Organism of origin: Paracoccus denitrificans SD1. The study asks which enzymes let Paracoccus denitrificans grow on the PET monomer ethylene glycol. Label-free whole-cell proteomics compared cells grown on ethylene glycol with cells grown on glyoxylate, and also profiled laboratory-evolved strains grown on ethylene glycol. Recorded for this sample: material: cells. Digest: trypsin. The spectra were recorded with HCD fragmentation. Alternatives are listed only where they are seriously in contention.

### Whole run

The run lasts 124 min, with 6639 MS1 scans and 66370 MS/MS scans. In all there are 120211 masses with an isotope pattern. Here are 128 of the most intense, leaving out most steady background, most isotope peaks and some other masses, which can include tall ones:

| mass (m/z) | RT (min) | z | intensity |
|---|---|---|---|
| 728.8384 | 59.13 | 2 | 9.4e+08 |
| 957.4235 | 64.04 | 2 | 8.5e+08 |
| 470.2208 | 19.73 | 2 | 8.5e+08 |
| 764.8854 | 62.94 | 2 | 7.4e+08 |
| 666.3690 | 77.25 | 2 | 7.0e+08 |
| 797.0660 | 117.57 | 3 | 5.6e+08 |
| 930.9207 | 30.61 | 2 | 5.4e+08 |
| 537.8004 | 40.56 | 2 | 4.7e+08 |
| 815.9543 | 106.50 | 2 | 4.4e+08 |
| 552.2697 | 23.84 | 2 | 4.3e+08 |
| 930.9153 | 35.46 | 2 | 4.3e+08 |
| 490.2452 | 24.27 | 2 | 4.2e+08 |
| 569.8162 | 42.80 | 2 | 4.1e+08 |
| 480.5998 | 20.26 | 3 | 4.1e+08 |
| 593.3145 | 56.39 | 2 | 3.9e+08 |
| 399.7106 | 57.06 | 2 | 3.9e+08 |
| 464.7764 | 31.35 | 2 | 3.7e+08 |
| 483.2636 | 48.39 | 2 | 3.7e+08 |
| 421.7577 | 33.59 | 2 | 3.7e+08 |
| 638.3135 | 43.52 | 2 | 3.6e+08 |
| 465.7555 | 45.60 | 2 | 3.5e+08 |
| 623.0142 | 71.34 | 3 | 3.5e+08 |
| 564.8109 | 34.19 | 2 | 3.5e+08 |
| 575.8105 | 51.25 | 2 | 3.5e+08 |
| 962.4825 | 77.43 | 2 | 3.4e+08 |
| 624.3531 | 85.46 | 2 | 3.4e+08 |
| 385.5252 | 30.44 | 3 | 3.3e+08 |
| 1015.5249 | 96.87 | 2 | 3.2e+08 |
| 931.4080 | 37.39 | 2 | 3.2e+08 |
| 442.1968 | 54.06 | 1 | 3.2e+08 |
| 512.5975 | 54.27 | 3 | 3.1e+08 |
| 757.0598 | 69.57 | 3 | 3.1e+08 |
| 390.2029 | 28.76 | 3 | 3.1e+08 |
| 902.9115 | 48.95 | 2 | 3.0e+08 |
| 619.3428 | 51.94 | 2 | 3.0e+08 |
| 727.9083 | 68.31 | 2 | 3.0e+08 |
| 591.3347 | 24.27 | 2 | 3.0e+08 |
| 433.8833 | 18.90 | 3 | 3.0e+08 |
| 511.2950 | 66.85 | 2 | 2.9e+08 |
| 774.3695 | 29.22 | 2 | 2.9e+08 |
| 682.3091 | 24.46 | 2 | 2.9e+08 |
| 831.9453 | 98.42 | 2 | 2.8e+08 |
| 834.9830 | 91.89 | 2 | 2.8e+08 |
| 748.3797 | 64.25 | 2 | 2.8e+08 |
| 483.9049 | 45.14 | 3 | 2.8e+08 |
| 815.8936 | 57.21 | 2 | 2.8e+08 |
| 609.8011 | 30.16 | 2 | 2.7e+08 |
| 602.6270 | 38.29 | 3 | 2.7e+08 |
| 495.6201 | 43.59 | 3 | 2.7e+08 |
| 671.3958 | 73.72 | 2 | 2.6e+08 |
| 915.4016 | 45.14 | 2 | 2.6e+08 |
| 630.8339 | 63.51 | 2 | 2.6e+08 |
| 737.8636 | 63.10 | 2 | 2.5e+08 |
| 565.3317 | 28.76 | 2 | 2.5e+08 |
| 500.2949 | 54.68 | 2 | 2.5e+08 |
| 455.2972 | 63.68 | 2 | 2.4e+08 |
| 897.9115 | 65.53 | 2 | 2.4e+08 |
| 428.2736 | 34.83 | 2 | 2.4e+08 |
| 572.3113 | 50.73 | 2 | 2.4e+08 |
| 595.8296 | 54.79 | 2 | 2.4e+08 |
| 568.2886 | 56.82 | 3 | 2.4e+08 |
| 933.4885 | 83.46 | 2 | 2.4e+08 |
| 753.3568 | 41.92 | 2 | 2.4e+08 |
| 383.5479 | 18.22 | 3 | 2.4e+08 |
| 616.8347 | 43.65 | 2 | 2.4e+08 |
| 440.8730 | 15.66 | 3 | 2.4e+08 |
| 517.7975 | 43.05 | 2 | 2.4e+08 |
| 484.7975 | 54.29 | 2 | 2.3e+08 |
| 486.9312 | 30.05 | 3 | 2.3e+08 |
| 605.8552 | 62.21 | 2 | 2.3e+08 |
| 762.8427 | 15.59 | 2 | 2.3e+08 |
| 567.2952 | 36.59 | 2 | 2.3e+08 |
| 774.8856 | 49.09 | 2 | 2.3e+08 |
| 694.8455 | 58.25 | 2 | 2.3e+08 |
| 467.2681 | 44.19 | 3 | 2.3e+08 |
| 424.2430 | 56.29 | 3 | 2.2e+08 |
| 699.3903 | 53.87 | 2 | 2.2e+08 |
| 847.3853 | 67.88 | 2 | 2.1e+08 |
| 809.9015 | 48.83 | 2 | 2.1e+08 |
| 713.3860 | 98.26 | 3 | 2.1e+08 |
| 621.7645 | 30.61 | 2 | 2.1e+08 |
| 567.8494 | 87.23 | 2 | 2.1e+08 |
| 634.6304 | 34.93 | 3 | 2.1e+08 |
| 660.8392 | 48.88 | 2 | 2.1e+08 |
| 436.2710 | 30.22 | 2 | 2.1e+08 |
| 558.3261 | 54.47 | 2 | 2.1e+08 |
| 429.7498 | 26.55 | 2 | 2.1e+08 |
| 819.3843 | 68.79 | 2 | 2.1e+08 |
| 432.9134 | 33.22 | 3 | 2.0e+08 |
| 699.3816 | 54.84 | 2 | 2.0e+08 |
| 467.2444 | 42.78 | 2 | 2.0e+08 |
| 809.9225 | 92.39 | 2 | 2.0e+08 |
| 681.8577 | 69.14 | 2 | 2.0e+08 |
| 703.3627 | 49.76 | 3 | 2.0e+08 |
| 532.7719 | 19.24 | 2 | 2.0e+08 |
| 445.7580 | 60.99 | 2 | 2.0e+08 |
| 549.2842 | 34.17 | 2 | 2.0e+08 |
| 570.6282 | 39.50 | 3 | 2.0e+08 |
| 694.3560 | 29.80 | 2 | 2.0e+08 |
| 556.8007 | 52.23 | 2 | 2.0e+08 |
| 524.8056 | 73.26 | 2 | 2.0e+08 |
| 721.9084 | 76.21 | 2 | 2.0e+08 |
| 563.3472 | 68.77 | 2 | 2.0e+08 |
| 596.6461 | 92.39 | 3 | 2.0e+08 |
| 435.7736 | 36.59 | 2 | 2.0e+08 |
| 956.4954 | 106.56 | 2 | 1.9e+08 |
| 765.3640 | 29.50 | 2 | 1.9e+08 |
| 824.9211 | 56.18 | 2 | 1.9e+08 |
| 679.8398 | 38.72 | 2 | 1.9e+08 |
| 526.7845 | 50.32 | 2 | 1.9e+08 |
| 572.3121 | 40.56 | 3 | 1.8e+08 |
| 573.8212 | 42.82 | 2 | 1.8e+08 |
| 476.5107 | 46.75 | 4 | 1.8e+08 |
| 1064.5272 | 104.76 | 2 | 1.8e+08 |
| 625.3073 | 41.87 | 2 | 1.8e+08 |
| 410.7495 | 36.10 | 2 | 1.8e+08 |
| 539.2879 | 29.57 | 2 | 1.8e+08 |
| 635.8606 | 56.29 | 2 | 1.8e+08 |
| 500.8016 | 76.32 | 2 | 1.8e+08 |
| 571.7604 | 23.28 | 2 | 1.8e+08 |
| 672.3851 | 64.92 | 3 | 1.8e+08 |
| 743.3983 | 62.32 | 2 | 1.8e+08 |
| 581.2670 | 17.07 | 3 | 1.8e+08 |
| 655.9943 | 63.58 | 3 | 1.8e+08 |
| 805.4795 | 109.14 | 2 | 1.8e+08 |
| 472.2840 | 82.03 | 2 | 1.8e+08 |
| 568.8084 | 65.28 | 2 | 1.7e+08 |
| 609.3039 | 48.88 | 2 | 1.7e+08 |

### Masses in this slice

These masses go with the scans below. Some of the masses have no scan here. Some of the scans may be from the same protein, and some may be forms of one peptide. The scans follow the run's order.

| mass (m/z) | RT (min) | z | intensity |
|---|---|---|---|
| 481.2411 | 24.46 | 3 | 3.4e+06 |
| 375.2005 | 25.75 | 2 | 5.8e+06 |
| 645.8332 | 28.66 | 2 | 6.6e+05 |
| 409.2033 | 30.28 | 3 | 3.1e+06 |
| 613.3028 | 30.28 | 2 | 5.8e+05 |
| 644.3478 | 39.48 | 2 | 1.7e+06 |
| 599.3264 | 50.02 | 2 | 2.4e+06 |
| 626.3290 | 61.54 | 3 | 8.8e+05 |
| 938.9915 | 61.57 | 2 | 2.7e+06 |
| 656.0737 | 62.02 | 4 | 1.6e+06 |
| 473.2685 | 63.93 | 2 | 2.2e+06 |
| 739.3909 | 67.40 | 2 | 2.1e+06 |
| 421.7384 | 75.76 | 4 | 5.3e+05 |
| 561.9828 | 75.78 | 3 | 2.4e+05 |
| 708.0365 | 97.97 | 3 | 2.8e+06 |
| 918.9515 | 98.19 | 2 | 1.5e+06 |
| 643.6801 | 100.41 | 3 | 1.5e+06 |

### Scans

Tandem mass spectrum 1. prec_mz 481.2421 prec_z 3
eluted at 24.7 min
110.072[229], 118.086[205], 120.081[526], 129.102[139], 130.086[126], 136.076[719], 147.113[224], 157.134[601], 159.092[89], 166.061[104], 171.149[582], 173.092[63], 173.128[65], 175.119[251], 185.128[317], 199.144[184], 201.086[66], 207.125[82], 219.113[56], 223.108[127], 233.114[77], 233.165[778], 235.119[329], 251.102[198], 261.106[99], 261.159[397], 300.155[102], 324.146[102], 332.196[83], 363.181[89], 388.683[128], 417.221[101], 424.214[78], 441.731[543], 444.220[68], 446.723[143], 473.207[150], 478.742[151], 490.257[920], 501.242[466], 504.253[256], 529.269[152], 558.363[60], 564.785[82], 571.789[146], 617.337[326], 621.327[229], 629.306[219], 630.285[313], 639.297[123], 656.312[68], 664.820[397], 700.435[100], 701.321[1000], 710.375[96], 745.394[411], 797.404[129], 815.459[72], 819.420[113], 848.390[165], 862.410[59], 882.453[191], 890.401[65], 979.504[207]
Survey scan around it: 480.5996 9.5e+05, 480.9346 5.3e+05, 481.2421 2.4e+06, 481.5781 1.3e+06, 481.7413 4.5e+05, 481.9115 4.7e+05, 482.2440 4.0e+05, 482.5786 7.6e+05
Fragment ions: y1+ +R 175.119, y4+ +GGQ 417.221, y5+ +S 504.253, y6+ +L 617.337, y7+ +Q 745.394, y8+ +H 882.453, y8++ 441.731, y9+ +P 979.504, y9++ 490.257, y10++ +Y 571.789, y11++ +D 629.306, y12++ +A 664.820, b2+ +LA 185.128, b3+ +D 300.155, y12-NH3++ 656.312, a2+ 157.134, int(PH-CO) 207.125, int(PH) 235.119, imm. H 110.072, imm. Y 136.076
Peptide call: LADYPHQLSGGQR (confidence 0.99)
Source protein: ABC transporter related protein (Pden_1804, A1B307)

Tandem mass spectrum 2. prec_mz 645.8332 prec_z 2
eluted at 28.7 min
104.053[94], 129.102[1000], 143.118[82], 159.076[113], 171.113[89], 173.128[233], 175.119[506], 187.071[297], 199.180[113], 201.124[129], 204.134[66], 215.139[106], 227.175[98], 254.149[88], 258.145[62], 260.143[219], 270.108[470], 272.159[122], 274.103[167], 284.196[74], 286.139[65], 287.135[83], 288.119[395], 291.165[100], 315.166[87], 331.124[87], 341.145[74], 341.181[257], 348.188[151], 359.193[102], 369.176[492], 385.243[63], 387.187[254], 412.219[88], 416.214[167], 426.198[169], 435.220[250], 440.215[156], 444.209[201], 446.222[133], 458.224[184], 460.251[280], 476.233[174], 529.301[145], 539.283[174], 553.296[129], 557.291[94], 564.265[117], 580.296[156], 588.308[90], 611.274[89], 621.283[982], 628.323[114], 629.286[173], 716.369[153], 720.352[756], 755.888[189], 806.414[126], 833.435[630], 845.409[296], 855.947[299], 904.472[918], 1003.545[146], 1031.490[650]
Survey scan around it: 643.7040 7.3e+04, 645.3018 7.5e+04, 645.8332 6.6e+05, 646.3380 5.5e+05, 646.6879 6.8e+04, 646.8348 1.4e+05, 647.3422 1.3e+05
Fragment ions: y2+ +GK 204.134, y3+ +S 291.165, y4+ +G 348.188, y5+ +S 435.220, y6+ +E 564.265, y7+ +G 621.283, y8+ +V 720.352, y9+ +L 833.435, y10+ +A 904.472, y11+ +V 1003.545, b2+ +GE 187.071, b3+ +T 288.119, b4+ +V 387.187, b5+ +A 458.224, y1-H2O+ 129.102, b3-H2O+ 270.108, b4-H2O+ 369.176, b5-H2O+ 440.215, b6-H2O+ 553.296, a2+ 159.076, a4+ 359.193, int(VA-CO) 143.118, int(VA) 171.113, int(TV-CO) 173.128, int(TV) 201.124, int(TVA-H2O) 254.149, int(TVA) 272.159, int(GES) 274.103, int(VAL) 284.196, int(VGE) 286.139, int(GESG) 331.124, int(TVAL) 385.243
Peptide call: GETVALVGESGSGK (confidence 0.99)
Source protein: ABC transporter related protein (Pden_1804, A1B307)

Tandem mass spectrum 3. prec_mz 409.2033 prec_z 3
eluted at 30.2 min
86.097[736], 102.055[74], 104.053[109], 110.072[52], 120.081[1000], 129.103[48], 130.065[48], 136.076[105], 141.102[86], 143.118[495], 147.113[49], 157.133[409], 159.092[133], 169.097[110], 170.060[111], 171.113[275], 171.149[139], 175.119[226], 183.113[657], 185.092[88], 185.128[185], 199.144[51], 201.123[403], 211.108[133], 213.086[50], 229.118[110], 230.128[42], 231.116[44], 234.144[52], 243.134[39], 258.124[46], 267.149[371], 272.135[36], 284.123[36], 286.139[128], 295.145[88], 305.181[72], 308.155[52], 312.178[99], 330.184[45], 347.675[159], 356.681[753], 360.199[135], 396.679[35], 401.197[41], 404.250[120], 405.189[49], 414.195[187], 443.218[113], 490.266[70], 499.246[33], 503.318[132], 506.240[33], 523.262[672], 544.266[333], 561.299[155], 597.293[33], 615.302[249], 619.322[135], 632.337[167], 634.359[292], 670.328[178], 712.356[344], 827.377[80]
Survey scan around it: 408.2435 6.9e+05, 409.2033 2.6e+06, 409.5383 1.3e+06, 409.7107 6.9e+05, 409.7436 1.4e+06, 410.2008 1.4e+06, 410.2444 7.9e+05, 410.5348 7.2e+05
Fragment ions: y1+ +R 175.119, y2+ +H 312.178, y3+ +M 443.218, y4+ +T 544.266, y5+ +A 615.302, y5++ 308.155, y6+ +P 712.356, y6++ 356.681, y7+ +D 827.377, y7++ 414.195, y9++ +GL 499.246, b2+ +EV 229.118, b3+ +G 286.139, y5-H2O+ 597.293, y6-H2O++ 347.675, y7-H2O++ 405.189, b2-H2O+ 211.108, a1+ 102.055, a2+ 201.123, int(DPA) 284.123, imm. L/I 86.097, imm. M 104.053, imm. H 110.072
Peptide call: EVGLDPATMHR (confidence 0.99)
Source protein: ABC transporter related protein (Pden_1804, A1B307)
Apparently also in the isolation window: ALMVVASK, 2+, precursor 409.74. Ions: y1+ 147.113, b2+ 185.128, y2+ 234.144, y3+ 305.181, y4+ 404.250, y5+ 503.318, y6+ 634.359

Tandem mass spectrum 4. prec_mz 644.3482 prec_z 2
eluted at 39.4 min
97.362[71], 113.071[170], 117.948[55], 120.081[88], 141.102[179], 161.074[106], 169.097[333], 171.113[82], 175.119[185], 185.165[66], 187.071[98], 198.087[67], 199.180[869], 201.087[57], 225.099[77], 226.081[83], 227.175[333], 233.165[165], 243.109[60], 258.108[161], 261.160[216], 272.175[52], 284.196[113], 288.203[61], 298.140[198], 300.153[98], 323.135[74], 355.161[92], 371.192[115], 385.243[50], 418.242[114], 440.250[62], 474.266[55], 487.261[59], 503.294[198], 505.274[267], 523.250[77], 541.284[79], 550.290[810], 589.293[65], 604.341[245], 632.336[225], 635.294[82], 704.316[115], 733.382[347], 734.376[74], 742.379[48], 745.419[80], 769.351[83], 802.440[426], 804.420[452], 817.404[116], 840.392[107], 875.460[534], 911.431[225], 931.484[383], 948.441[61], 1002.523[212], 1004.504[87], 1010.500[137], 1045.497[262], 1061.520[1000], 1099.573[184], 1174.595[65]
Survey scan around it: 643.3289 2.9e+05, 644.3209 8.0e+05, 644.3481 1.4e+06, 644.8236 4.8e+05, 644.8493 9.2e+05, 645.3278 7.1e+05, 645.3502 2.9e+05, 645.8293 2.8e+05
Fragment ions: y1+ +R 175.119, y4+ +GSV 418.242, y5+ +S 505.274, y6+ +V 604.341, y7+ +E 733.382, y8+ +A 804.420, y9+ +A 875.460, y10+ +E 1004.504, y11+ +G 1061.520, y12+ +L 1174.595, b2+ +LL 227.175, b3+ +G 284.196, y5-H2O+ 487.261, a2+ 199.180, int(GEA) 258.108, int(LGE) 300.153, int(LGEA) 371.192
Peptide call: LLGEAAEVSGSVR (confidence 0.99)
Source protein: ABC transporter related protein (Pden_1804, A1B307)
Apparently also in the isolation window: QNPMLDDGELR, 2+, precursor 644.30. Ions: b2+ 243.109, y2+ 288.203, y4+ 474.266, y5+ 589.293, y6+ 704.316, y7+ 817.404, y8+ 948.441, y9+ 1045.497

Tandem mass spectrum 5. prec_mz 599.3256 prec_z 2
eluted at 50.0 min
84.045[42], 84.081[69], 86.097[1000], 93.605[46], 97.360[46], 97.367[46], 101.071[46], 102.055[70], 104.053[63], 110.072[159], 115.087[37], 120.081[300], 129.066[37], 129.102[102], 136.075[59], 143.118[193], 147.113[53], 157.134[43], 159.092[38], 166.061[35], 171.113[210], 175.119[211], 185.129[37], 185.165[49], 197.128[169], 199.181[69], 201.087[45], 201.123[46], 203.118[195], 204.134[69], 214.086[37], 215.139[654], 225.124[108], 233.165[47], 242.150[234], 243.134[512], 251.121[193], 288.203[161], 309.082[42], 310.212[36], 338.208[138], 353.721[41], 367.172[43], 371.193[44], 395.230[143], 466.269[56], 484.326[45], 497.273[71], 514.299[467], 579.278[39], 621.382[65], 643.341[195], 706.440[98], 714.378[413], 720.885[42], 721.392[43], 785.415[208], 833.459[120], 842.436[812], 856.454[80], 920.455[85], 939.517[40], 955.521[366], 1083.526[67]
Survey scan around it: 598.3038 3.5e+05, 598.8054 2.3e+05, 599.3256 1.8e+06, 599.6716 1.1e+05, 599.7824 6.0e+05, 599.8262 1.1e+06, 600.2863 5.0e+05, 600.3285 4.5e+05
Fragment ions: y1+ +R 175.119, y2+ +L 288.203, y4+ +PE 514.299, y5+ +E 643.341, y6+ +A 714.378, y7+ +A 785.415, y8+ +G 842.436, y9+ +L 955.521, b2+ +EL 243.134, y4-NH3+ 497.273, b2-H2O+ 225.124, b3-H2O+ 338.208, b4-H2O+ 395.230, b5-H2O+ 466.269, a1+ 102.055, a2+ 215.139, int(GA-CO) 101.071, int(GA) 129.066, int(LG-CO) 143.118, int(LG) 171.113, int(AE) 201.087, int(LGA) 242.150, imm. E-H2O 84.045, imm. L/I 86.097
Peptide call: ELLGAAEPELR (confidence 0.99)
Source protein: ABC transporter related protein (Pden_1804, A1B307)

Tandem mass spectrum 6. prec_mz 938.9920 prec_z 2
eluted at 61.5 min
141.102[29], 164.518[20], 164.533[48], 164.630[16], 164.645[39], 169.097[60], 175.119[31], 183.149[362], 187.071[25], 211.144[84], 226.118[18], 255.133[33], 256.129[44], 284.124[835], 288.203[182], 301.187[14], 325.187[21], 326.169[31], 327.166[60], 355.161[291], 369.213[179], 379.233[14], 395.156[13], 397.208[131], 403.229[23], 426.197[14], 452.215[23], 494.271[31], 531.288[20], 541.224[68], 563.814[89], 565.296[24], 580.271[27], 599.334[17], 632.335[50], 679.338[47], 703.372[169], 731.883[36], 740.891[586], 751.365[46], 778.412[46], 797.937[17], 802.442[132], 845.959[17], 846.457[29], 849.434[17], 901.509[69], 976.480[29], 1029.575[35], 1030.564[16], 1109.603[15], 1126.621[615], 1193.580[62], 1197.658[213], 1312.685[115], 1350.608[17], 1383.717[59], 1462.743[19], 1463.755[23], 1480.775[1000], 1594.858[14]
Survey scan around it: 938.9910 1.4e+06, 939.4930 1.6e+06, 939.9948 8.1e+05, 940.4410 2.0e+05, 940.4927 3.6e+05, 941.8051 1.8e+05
Fragment ions: y1+ +R 175.119, y2+ +L 288.203, y3+ +D 403.229, y4+ +Q 531.288, y5+ +T 632.335, y6+ +A 703.372, y7+ +V 802.442, y8+ +V 901.509, y9+ +Q 1029.575, y10+ +P 1126.621, y10++ 563.814, y11+ +A 1197.658, y11++ 599.334, y12+ +D 1312.685, y13+ +A 1383.717, y14+ +P 1480.775, y14++ 740.891, y16++ +PI 845.959, b2+ +AD 187.071, b3+ +P 284.124, b4+ +I 397.208, b6+ +PA 565.296, b8+ +DA 751.365, b10+ +PQ 976.480, y10-NH3+ 1109.603, y14-NH3+ 1463.755, y14-H2O++ 731.883, a3+ 256.129, a4+ 369.213, int(PA-CO) 141.102, int(PA) 169.097, int(PI-CO) 183.149, int(PI) 211.144, int(PQ) 226.118, int(PQV) 325.187, int(DPI) 326.169, int(PADA) 355.161, int(PIPA) 379.233, int(PADAP) 452.215, int(PADAPQ) 580.271, y16++ 13C 846.457
Peptide call: ADPIPADAPQVVATQDLR (confidence 0.99)
Source protein: ABC transporter related protein (Pden_1804, A1B307)

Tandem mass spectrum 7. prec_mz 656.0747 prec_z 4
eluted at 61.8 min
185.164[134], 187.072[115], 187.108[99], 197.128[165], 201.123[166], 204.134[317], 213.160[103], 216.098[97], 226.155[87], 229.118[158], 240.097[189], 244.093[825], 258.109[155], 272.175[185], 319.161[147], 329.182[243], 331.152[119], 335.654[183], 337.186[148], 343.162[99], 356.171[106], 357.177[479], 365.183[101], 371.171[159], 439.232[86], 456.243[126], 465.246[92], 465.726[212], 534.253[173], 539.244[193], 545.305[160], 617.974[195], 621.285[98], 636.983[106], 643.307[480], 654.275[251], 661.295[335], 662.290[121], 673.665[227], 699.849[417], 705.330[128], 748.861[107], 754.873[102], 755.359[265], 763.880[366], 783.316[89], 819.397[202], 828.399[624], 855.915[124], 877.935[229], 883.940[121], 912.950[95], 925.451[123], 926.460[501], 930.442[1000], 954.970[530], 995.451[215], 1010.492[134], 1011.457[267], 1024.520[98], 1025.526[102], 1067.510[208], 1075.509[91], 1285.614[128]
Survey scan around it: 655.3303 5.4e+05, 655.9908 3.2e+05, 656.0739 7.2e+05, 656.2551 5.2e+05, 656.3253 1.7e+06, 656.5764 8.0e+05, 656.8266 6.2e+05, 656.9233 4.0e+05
Fragment ions: y3+ +YTR 439.232, y5+ +HE 705.330, y7+ +PQ 930.442, y7++ 465.726, y8+ +H 1067.510, y8++ 534.253, y10+ +FA 1285.614, y10++ 643.307, y11++ +I 699.849, y12++ +Q 763.880, y13++ +E 828.399, y14++ +V 877.935, y15++ +P 926.460, y15+++ 617.974, y16++ +G 954.970, y16+++ 636.983, b3+ +GGE 244.093, b4+ +I 357.177, b5+ +V 456.243, y12-H2O++ 754.873, y12-NH3++ 755.359, y13-H2O++ 819.397, y17-NH3++ 1010.492, a3+ 216.098, a4+ 329.182, int(IV-CO) 185.164, int(GE) 187.072, int(PV) 197.128, int(VE-CO) 201.123, int(IV) 213.160, int(VE) 229.118, int(EQ-H2O) 240.097, int(EQ) 258.109, int(FAH) 356.171
Peptide call: GGEIVEQGPVEQIFAHPQHEYTR (confidence 0.99)
Source protein: ABC transporter related protein (Pden_1804, A1B307)

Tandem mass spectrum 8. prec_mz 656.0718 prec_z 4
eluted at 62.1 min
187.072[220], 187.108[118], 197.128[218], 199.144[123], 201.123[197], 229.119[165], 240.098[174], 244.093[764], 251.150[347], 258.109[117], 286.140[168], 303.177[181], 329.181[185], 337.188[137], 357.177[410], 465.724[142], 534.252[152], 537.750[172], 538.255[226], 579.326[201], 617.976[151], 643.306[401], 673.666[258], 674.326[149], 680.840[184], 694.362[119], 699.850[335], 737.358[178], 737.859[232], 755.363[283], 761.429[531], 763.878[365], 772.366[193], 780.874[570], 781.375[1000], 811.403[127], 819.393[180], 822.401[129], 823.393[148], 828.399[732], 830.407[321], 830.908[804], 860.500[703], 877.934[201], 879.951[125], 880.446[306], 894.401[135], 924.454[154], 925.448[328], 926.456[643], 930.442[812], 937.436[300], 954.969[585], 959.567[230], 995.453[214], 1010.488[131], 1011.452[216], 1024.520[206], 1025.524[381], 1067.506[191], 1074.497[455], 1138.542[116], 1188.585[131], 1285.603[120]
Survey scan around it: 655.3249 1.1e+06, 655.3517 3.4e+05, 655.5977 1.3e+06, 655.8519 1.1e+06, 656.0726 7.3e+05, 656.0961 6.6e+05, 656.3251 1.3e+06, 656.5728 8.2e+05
Same precursor as scan 7 and at about the same time. Shared peaks include that scan's y10++, y11++, y12++, y13++, y14++, y15++, y15+++ and y16++.
Fragment ions: y7+ 930.442, y7++ 465.724, y8+ +H 1067.506, y8++ 534.252, y9+ +A 1138.542, y10+ +F 1285.603, y10++ 643.306, y11++ +I 699.850, y12++ +Q 763.878, y13++ +E 828.399, y14++ +V 877.934, y15++ +P 926.456, y15+++ 617.976, y16++ +G 954.969, b3+ +GGE 244.093, b4+ +I 357.177, y12-NH3++ 755.363, y13-H2O++ 819.393, y17-NH3++ 1010.488, a4+ 329.181
Peptide call: GGEIVEQGPVEQIFAHPQHEYTR (confidence 0.99)
Source protein: ABC transporter related protein (Pden_1804, A1B307)

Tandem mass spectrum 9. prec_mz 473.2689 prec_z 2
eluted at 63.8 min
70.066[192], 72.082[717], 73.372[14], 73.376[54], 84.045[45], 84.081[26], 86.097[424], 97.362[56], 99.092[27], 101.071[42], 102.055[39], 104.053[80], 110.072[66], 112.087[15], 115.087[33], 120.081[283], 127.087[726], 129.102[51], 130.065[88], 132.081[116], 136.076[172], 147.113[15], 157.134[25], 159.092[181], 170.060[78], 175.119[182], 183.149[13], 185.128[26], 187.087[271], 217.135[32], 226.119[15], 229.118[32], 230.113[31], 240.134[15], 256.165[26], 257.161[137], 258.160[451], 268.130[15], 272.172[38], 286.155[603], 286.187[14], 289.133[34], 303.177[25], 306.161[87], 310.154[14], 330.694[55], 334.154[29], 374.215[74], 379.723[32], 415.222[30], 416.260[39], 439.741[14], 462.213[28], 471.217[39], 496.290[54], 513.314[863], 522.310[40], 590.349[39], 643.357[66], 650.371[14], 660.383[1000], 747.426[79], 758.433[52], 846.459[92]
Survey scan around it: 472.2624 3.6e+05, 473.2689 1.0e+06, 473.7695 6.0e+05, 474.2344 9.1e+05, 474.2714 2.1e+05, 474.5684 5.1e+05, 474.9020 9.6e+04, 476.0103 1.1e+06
Fragment ions: y1+ +R 175.119, y2+ +Q 303.177, y3+ +I 416.260, y4+ +P 513.314, y4++ 257.161, y5+ +F 660.383, y5++ 330.694, y6+ +W 846.459, b2+ +VW 286.155, b5+ +FPI 643.357, y4-NH3+ 496.290, y6-NH3++ 415.222, a2+ 258.160, int(WF-CO) 306.161, int(WF) 334.154, imm. P 70.066, imm. V 72.082, imm. Q-NH3 84.045, imm. L/I 86.097, imm. Q 101.071, imm. R-NH3 112.087, imm. F 120.081, imm. W 159.092
Peptide call: VWFPIQR (confidence 0.99)
Source protein: ABC transporter related protein (Pden_1804, A1B307)

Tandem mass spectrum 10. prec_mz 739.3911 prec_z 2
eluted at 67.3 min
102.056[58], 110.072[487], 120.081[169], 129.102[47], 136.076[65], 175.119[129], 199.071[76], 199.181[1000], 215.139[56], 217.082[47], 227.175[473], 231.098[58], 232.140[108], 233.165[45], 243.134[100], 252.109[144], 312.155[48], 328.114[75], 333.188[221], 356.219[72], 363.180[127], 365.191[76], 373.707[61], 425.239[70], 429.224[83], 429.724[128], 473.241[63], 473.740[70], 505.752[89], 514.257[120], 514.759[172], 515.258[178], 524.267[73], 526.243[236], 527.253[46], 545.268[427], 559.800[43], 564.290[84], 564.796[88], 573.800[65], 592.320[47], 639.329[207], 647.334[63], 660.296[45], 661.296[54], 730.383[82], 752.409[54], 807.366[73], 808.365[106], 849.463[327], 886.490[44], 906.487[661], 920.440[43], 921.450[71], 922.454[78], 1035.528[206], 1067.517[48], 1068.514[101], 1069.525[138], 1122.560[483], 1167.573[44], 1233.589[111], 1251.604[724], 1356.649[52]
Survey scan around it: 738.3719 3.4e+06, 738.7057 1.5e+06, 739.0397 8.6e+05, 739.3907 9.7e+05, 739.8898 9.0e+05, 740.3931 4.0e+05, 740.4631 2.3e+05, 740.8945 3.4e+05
Fragment ions: y1+ +R 175.119, y2+ +G 232.140, y3+ +M 363.180, y4+ +Y 526.243, y5+ +L 639.329, y6+ +I 752.409, y7+ +P 849.463, y7++ 425.239, y8+ +G 906.487, y9+ +E 1035.528, y10+ +S 1122.560, y11+ +E 1251.604, b2+ +LI 227.175, b3+ +E 356.219, y11-H2O+ 1233.589, a2+ 199.181, p-H2O++ 730.383, int(ES-H2O) 199.071, int(IE-CO) 215.139, int(ES) 217.082, int(IE) 243.134, imm. E 102.056, imm. Y 136.076
Peptide call: LIESEGPILYMGR (confidence 0.99)
Source protein: ABC transporter related protein (Pden_1804, A1B307)

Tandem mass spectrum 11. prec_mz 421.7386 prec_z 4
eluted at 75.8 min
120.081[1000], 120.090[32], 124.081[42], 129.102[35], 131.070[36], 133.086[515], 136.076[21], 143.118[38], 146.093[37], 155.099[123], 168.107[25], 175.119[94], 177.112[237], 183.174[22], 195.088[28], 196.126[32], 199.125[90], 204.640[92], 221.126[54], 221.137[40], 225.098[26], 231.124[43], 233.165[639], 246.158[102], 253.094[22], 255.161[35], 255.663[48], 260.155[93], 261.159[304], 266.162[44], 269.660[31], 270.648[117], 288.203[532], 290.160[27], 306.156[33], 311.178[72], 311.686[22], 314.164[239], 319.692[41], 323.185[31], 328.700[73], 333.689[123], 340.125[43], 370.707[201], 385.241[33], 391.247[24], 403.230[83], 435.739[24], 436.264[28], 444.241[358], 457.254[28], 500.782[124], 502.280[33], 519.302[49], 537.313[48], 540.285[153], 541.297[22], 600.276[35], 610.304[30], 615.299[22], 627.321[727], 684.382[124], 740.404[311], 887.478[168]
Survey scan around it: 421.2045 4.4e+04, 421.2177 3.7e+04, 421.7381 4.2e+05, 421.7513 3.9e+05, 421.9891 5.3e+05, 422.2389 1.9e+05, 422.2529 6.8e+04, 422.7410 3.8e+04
Fragment ions: y1+ +R 175.119, y2+ +L 288.203, y3+ +D 403.230, y4+ +H 540.285, y4++ 270.648, y5+ +S 627.321, y5++ 314.164, y6+ +I 740.404, y6++ 370.707, y7+ +F 887.478, y7++ 444.241, y8++ +L 500.782, b2+ +KH 266.162, b3+ +G 323.185, b4+ +L 436.264, b4+++ 146.093, b5+ +T 537.313, b6+ +F 684.382, b3-NH3+ 306.156, b5-H2O+ 519.302, b5-H2O++ 260.155, b6-H2O++ 333.689, int(HG) 195.088, int(SH) 225.098, int(FL-CO) 233.165, int(HD) 253.094, int(FL) 261.159, int(SHD) 340.125, imm. F 120.081
Peptide call: KHGLTFLFISHDLR (confidence 0.99)
Source protein: ABC transporter related protein (Pden_1804, A1B307)

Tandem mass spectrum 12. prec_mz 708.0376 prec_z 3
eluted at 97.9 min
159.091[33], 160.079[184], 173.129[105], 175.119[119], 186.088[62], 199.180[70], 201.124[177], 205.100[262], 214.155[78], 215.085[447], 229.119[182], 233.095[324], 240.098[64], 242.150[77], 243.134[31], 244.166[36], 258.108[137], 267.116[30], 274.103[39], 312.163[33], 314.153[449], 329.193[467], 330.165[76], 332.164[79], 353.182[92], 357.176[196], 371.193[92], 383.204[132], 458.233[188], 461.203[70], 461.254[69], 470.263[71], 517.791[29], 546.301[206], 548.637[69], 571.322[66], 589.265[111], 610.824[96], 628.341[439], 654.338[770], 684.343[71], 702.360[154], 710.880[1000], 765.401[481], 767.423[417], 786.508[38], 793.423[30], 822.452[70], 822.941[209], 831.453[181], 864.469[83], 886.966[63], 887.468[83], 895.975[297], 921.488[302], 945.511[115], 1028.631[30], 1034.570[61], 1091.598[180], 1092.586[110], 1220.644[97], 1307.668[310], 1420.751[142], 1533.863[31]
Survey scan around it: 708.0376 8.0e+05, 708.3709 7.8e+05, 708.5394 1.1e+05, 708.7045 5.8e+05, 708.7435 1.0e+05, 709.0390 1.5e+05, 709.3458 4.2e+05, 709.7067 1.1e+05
Fragment ions: y1+ +R 175.119, y3+ +PG 329.193, y4+ +E 458.233, y5+ +I 571.322, y6+ +G 628.341, y7+ +H 765.401, y7++ 383.204, y8+ +V 864.469, y9+ +G 921.488, y9++ 461.254, y10+ +L 1034.570, y10++ 517.791, y11+ +G 1091.598, y11++ 546.301, y12+ +E 1220.644, y12++ 610.824, y13+ +S 1307.668, y13++ 654.338, y14+ +I 1420.751, y14++ 710.880, y15++ +I 767.423, y16++ +Q 831.453, y17++ +E 895.975, y18++ +V 945.511, b2+ +MT 233.095, b3+ +V 332.164, b4+ +E 461.203, b5+ +Q 589.265, y3-NH3+ 312.163, y16-H2O++ 822.452, y16-NH3++ 822.941, y17-H2O++ 886.966, y17-NH3++ 887.468, b2-H2O+ 215.085, b3-H2O+ 314.153, b6-H2O+ 684.343, a2+ 205.100, int(TV-CO) 173.129, int(TV) 201.124, int(QI-CO) 214.155, int(VE) 229.119, int(EQ-H2O) 240.098, int(QI) 242.150, int(IE) 243.134, int(EQ) 258.108, int(SEG) 274.103, int(TVE) 330.165, int(EQI-H2O) 353.182, int(VEQ) 357.176, int(EQI) 371.193, int(VEQI) 470.263
Peptide call: MTVEQIISEGLGVHGIEPGR (confidence 0.99)
Source protein: ABC transporter related protein (Pden_1804, A1B307)

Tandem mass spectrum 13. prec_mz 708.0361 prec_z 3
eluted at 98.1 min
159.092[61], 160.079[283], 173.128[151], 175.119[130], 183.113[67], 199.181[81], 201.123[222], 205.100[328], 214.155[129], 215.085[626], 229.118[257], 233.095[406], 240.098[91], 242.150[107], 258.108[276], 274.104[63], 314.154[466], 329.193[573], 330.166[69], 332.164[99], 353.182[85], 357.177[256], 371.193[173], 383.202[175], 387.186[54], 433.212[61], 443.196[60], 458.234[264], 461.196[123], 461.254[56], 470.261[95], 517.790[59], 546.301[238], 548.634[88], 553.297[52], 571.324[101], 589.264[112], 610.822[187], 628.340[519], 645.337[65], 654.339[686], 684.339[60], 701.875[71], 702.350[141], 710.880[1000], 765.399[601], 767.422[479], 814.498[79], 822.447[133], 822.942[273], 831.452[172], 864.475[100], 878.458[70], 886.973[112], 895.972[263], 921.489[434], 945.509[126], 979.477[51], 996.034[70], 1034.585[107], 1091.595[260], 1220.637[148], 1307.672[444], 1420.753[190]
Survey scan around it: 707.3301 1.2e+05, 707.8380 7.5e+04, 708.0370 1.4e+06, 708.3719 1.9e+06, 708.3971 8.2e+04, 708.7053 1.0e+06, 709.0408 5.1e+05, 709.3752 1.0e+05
Same precursor as scan 12 and at about the same time. The peaks in common include scan 12's y13+, y13++, y14+, y14++, y15++, y16++, y17++ and y18++.
Fragment ions: y1+ +R 175.119, y3+ +PG 329.193, y4+ +E 458.234, y5+ +I 571.324, y6+ +G 628.340, y7+ +H 765.399, y7++ 383.202, y8+ +V 864.475, y9+ +G 921.489, y10++ +L 517.790, y11+ +G 1091.595, y11++ 546.301, y12+ +E 1220.637, y12++ 610.822, y13+ +S 1307.672, y13++ 654.339, y14+ +I 1420.753, y14++ 710.880, y15++ +I 767.422, y16++ +Q 831.452, y17++ +E 895.972, y18++ +V 945.509, y19++ +T 996.034, b2+ +MT 233.095, b3+ +V 332.164, b5+ +EQ 589.264, b6+ +I 702.350, y13-H2O++ 645.337, y14-H2O++ 701.875, y16-H2O++ 822.447, y16-NH3++ 822.942, y17-H2O++ 886.973, b2-H2O+ 215.085, b3-H2O+ 314.154, b4-H2O+ 443.196, b6-H2O+ 684.339, a2+ 205.100, int(TV-CO) 173.128, int(TV-H2O) 183.113, int(TV) 201.123, int(QI-CO) 214.155, int(VE) 229.118, int(EQ-H2O) 240.098, int(QI) 242.150, int(EQ) 258.108, int(SEG) 274.104, int(TVE) 330.166, int(EQI-H2O) 353.182, int(VEQ) 357.177, int(EQI) 371.193, int(ISEG) 387.186, int(VEQI) 470.261
Peptide call: MTVEQIISEGLGVHGIEPGR (confidence 0.99)
Source protein: ABC transporter related protein (Pden_1804, A1B307)

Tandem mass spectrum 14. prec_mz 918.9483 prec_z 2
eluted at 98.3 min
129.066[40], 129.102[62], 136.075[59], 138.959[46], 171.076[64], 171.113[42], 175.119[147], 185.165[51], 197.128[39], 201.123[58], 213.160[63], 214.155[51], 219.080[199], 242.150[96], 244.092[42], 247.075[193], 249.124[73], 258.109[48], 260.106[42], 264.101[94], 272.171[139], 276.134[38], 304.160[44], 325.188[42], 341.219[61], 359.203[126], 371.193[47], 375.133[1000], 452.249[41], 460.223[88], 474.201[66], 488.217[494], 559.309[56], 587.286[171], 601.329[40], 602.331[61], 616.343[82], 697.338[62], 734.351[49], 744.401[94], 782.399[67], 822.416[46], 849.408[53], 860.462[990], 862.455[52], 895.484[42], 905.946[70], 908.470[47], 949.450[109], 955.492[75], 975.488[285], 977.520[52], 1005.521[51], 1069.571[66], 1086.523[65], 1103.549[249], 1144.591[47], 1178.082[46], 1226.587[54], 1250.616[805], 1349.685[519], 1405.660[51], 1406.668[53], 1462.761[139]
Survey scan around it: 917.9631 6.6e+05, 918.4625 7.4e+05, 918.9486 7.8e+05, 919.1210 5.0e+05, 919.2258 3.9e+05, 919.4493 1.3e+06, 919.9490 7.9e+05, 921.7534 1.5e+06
Fragment ions: y1+ +R 175.119, y2+ +P 272.171, y3+ +S 359.203, y6+ +GSL 616.343, y8+ +PF 860.462, y9+ +D 975.488, y10+ +Q 1103.549, y11+ +F 1250.616, y12+ +V 1349.685, y13+ +I 1462.761, b2+ +DM 247.075, b3+ +Q 375.133, b4+ +I 488.217, b5+ +V 587.286, b6+ +F 734.351, y10-NH3+ 1086.523, a2+ 219.080, a4+ 460.223, int(IV-CO) 185.165, int(SL) 201.123, int(IV) 213.160, int(QI-CO) 214.155, int(QI) 242.150, int(QD) 244.092, int(MQ) 260.106, int(FQ) 276.134, int(QIV) 341.219
Peptide call: DMQIVFQDPFGSLSPR (confidence 0.99)
Source protein: ABC transporter related protein (Pden_1804, A1B307)

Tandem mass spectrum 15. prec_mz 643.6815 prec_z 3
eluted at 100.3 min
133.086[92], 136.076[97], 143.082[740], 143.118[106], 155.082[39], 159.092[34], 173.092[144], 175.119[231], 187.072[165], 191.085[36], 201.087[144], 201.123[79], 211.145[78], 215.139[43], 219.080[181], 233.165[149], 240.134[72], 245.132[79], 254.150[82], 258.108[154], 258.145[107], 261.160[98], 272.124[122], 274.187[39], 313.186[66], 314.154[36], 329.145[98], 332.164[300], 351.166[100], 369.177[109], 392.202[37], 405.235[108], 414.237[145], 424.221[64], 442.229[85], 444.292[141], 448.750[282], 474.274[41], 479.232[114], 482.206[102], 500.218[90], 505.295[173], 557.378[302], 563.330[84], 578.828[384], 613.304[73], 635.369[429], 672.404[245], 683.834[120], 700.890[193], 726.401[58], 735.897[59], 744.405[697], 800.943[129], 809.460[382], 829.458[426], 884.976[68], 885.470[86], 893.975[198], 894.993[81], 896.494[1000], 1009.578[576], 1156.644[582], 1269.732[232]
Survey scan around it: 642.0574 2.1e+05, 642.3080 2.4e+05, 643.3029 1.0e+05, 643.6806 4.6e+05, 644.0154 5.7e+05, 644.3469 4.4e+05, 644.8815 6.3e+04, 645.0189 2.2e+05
Fragment ions: y1+ +R 175.119, y2+ +V 274.187, y4+ +GL 444.292, y5+ +L 557.378, y6+ +D 672.404, y7+ +H 809.460, y7++ 405.235, y8+ +S 896.494, y8++ 448.750, y9+ +I 1009.578, y9++ 505.295, y10+ +F 1156.644, y10++ 578.828, y11+ +L 1269.732, y11++ 635.369, y12++ +M 700.890, y13++ +S 744.405, y14++ +L 800.943, y15++ +G 829.458, y16++ +E 893.975, b2+ +AA 143.082, b3+ +E 272.124, b4+ +G 329.145, b5+ +L 442.229, y13-NH3++ 735.897, y16-H2O++ 884.976, y16-NH3++ 885.470, b5-H2O+ 424.221, a5+ 414.237, int(AE-CO) 173.092, int(EG) 187.072, int(SM-CO) 191.085, int(AE) 201.087, int(LS) 201.123, int(SM) 219.080, int(LF-CO) 233.165, int(GLS-H2O) 240.134, int(ML) 245.132, int(AEG) 258.108, int(GLS) 258.145, int(LF) 261.160, int(LSM-H2O) 314.154, int(LSM) 332.164, int(MLF) 392.202, int(SMLF) 479.232
Peptide call: AAEGLSMLFISHDLGLVR (confidence 0.99)
Source protein: ABC transporter related protein (Pden_1804, A1B307)

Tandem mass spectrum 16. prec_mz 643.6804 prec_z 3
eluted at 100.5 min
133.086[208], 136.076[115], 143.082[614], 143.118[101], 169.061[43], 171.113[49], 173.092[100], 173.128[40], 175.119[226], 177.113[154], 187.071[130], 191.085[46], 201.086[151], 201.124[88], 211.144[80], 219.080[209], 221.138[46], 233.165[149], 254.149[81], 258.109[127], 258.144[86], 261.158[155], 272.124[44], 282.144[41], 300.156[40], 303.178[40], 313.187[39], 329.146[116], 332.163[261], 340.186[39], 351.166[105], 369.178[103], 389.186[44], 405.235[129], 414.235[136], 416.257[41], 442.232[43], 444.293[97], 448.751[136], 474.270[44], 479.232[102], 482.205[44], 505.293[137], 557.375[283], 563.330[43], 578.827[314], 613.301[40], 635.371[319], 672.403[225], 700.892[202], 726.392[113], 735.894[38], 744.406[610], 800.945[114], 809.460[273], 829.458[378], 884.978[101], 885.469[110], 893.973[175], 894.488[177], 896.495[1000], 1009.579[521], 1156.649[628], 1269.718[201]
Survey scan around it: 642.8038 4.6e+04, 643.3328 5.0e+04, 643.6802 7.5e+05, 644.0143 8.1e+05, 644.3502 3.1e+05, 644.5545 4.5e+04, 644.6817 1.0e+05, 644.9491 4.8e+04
Same precursor as scan 15 and at about the same time. Shared peaks include scan 15's y10+, y10++, y11++, y12++, y13++, y14++, y15++ and y16++.
Fragment ions: y1+ +R 175.119, y4+ +GLV 444.293, y5+ +L 557.375, y6+ +D 672.403, y7+ +H 809.460, y7++ 405.235, y8+ +S 896.495, y8++ 448.751, y9+ +I 1009.579, y9++ 505.293, y10+ +F 1156.649, y10++ 578.827, y11++ +L 635.371, y12++ +M 700.892, y13++ +S 744.406, y14++ +L 800.945, y15++ +G 829.458, y16++ +E 893.973, b2+ +AA 143.082, b3+ +E 272.124, b4+ +G 329.146, b5+ +L 442.232, y13-NH3++ 735.894, y16-H2O++ 884.978, y16-NH3++ 885.469, a5+ 414.235, int(GL-CO) 143.118, int(EG-H2O) 169.061, int(GL) 171.113, int(AE-CO) 173.092, int(LS-CO) 173.128, int(EG) 187.071, int(SM-CO) 191.085, int(AE) 201.086, int(LS) 201.124, int(SM) 219.080, int(LF-CO) 233.165, int(AEG) 258.109, int(GLS) 258.144, int(LF) 261.158, int(EGL-H2O) 282.144, int(EGL) 300.156, int(LSM) 332.163, int(GLSM) 389.186, int(SMLF) 479.232
Peptide call: AAEGLSMLFISHDLGLVR (confidence 0.99)
Source protein: ABC transporter related protein (Pden_1804, A1B307)

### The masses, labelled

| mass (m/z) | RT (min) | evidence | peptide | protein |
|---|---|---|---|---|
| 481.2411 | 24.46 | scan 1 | LADYPHQLSGGQR | ABC transporter related protein (A1B307) |
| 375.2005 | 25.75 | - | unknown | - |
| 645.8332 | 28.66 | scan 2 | GETVALVGESGSGK | ABC transporter related protein (A1B307) |
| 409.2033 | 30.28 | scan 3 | EVGLDPATMHR | ABC transporter related protein (A1B307) |
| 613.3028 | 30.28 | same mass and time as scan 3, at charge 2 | EVGLDPATMHR | ABC transporter related protein (A1B307) |
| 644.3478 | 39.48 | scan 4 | LLGEAAEVSGSVR | ABC transporter related protein (A1B307) |
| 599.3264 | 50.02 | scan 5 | ELLGAAEPELR | ABC transporter related protein (A1B307) |
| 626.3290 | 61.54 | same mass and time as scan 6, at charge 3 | ADPIPADAPQVVATQDLR | ABC transporter related protein (A1B307) |
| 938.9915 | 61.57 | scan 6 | ADPIPADAPQVVATQDLR | ABC transporter related protein (A1B307) |
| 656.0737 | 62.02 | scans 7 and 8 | GGEIVEQGPVEQIFAHPQHEYTR | ABC transporter related protein (A1B307) |
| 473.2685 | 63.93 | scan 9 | VWFPIQR | ABC transporter related protein (A1B307) |
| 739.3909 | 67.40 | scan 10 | LIESEGPILYMGR | ABC transporter related protein (A1B307) |
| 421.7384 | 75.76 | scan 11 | KHGLTFLFISHDLR | ABC transporter related protein (A1B307) |
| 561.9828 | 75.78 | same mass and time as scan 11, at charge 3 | KHGLTFLFISHDLR | ABC transporter related protein (A1B307) |
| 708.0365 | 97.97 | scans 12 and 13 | MTVEQIISEGLGVHGIEPGR | ABC transporter related protein (A1B307) |
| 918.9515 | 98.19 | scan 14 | DMQIVFQDPFGSLSPR | ABC transporter related protein (A1B307) |
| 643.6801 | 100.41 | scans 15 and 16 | AAEGLSMLFISHDLGLVR | ABC transporter related protein (A1B307) |

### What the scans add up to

- Scans 1, 2, 3, 4, 5, 6, 7, 8, 9, 10, 11, 12, 13, 14, 15 and 16: 13 peptides of ABC transporter related protein (Pden_1804, A1B307). These scans cover residues 34-47, 57-69, 74-84, 147-159, 201-218, 229-251, 262-286, 332-344, 360-395, 407-417 and 470-483 of its 537 residues.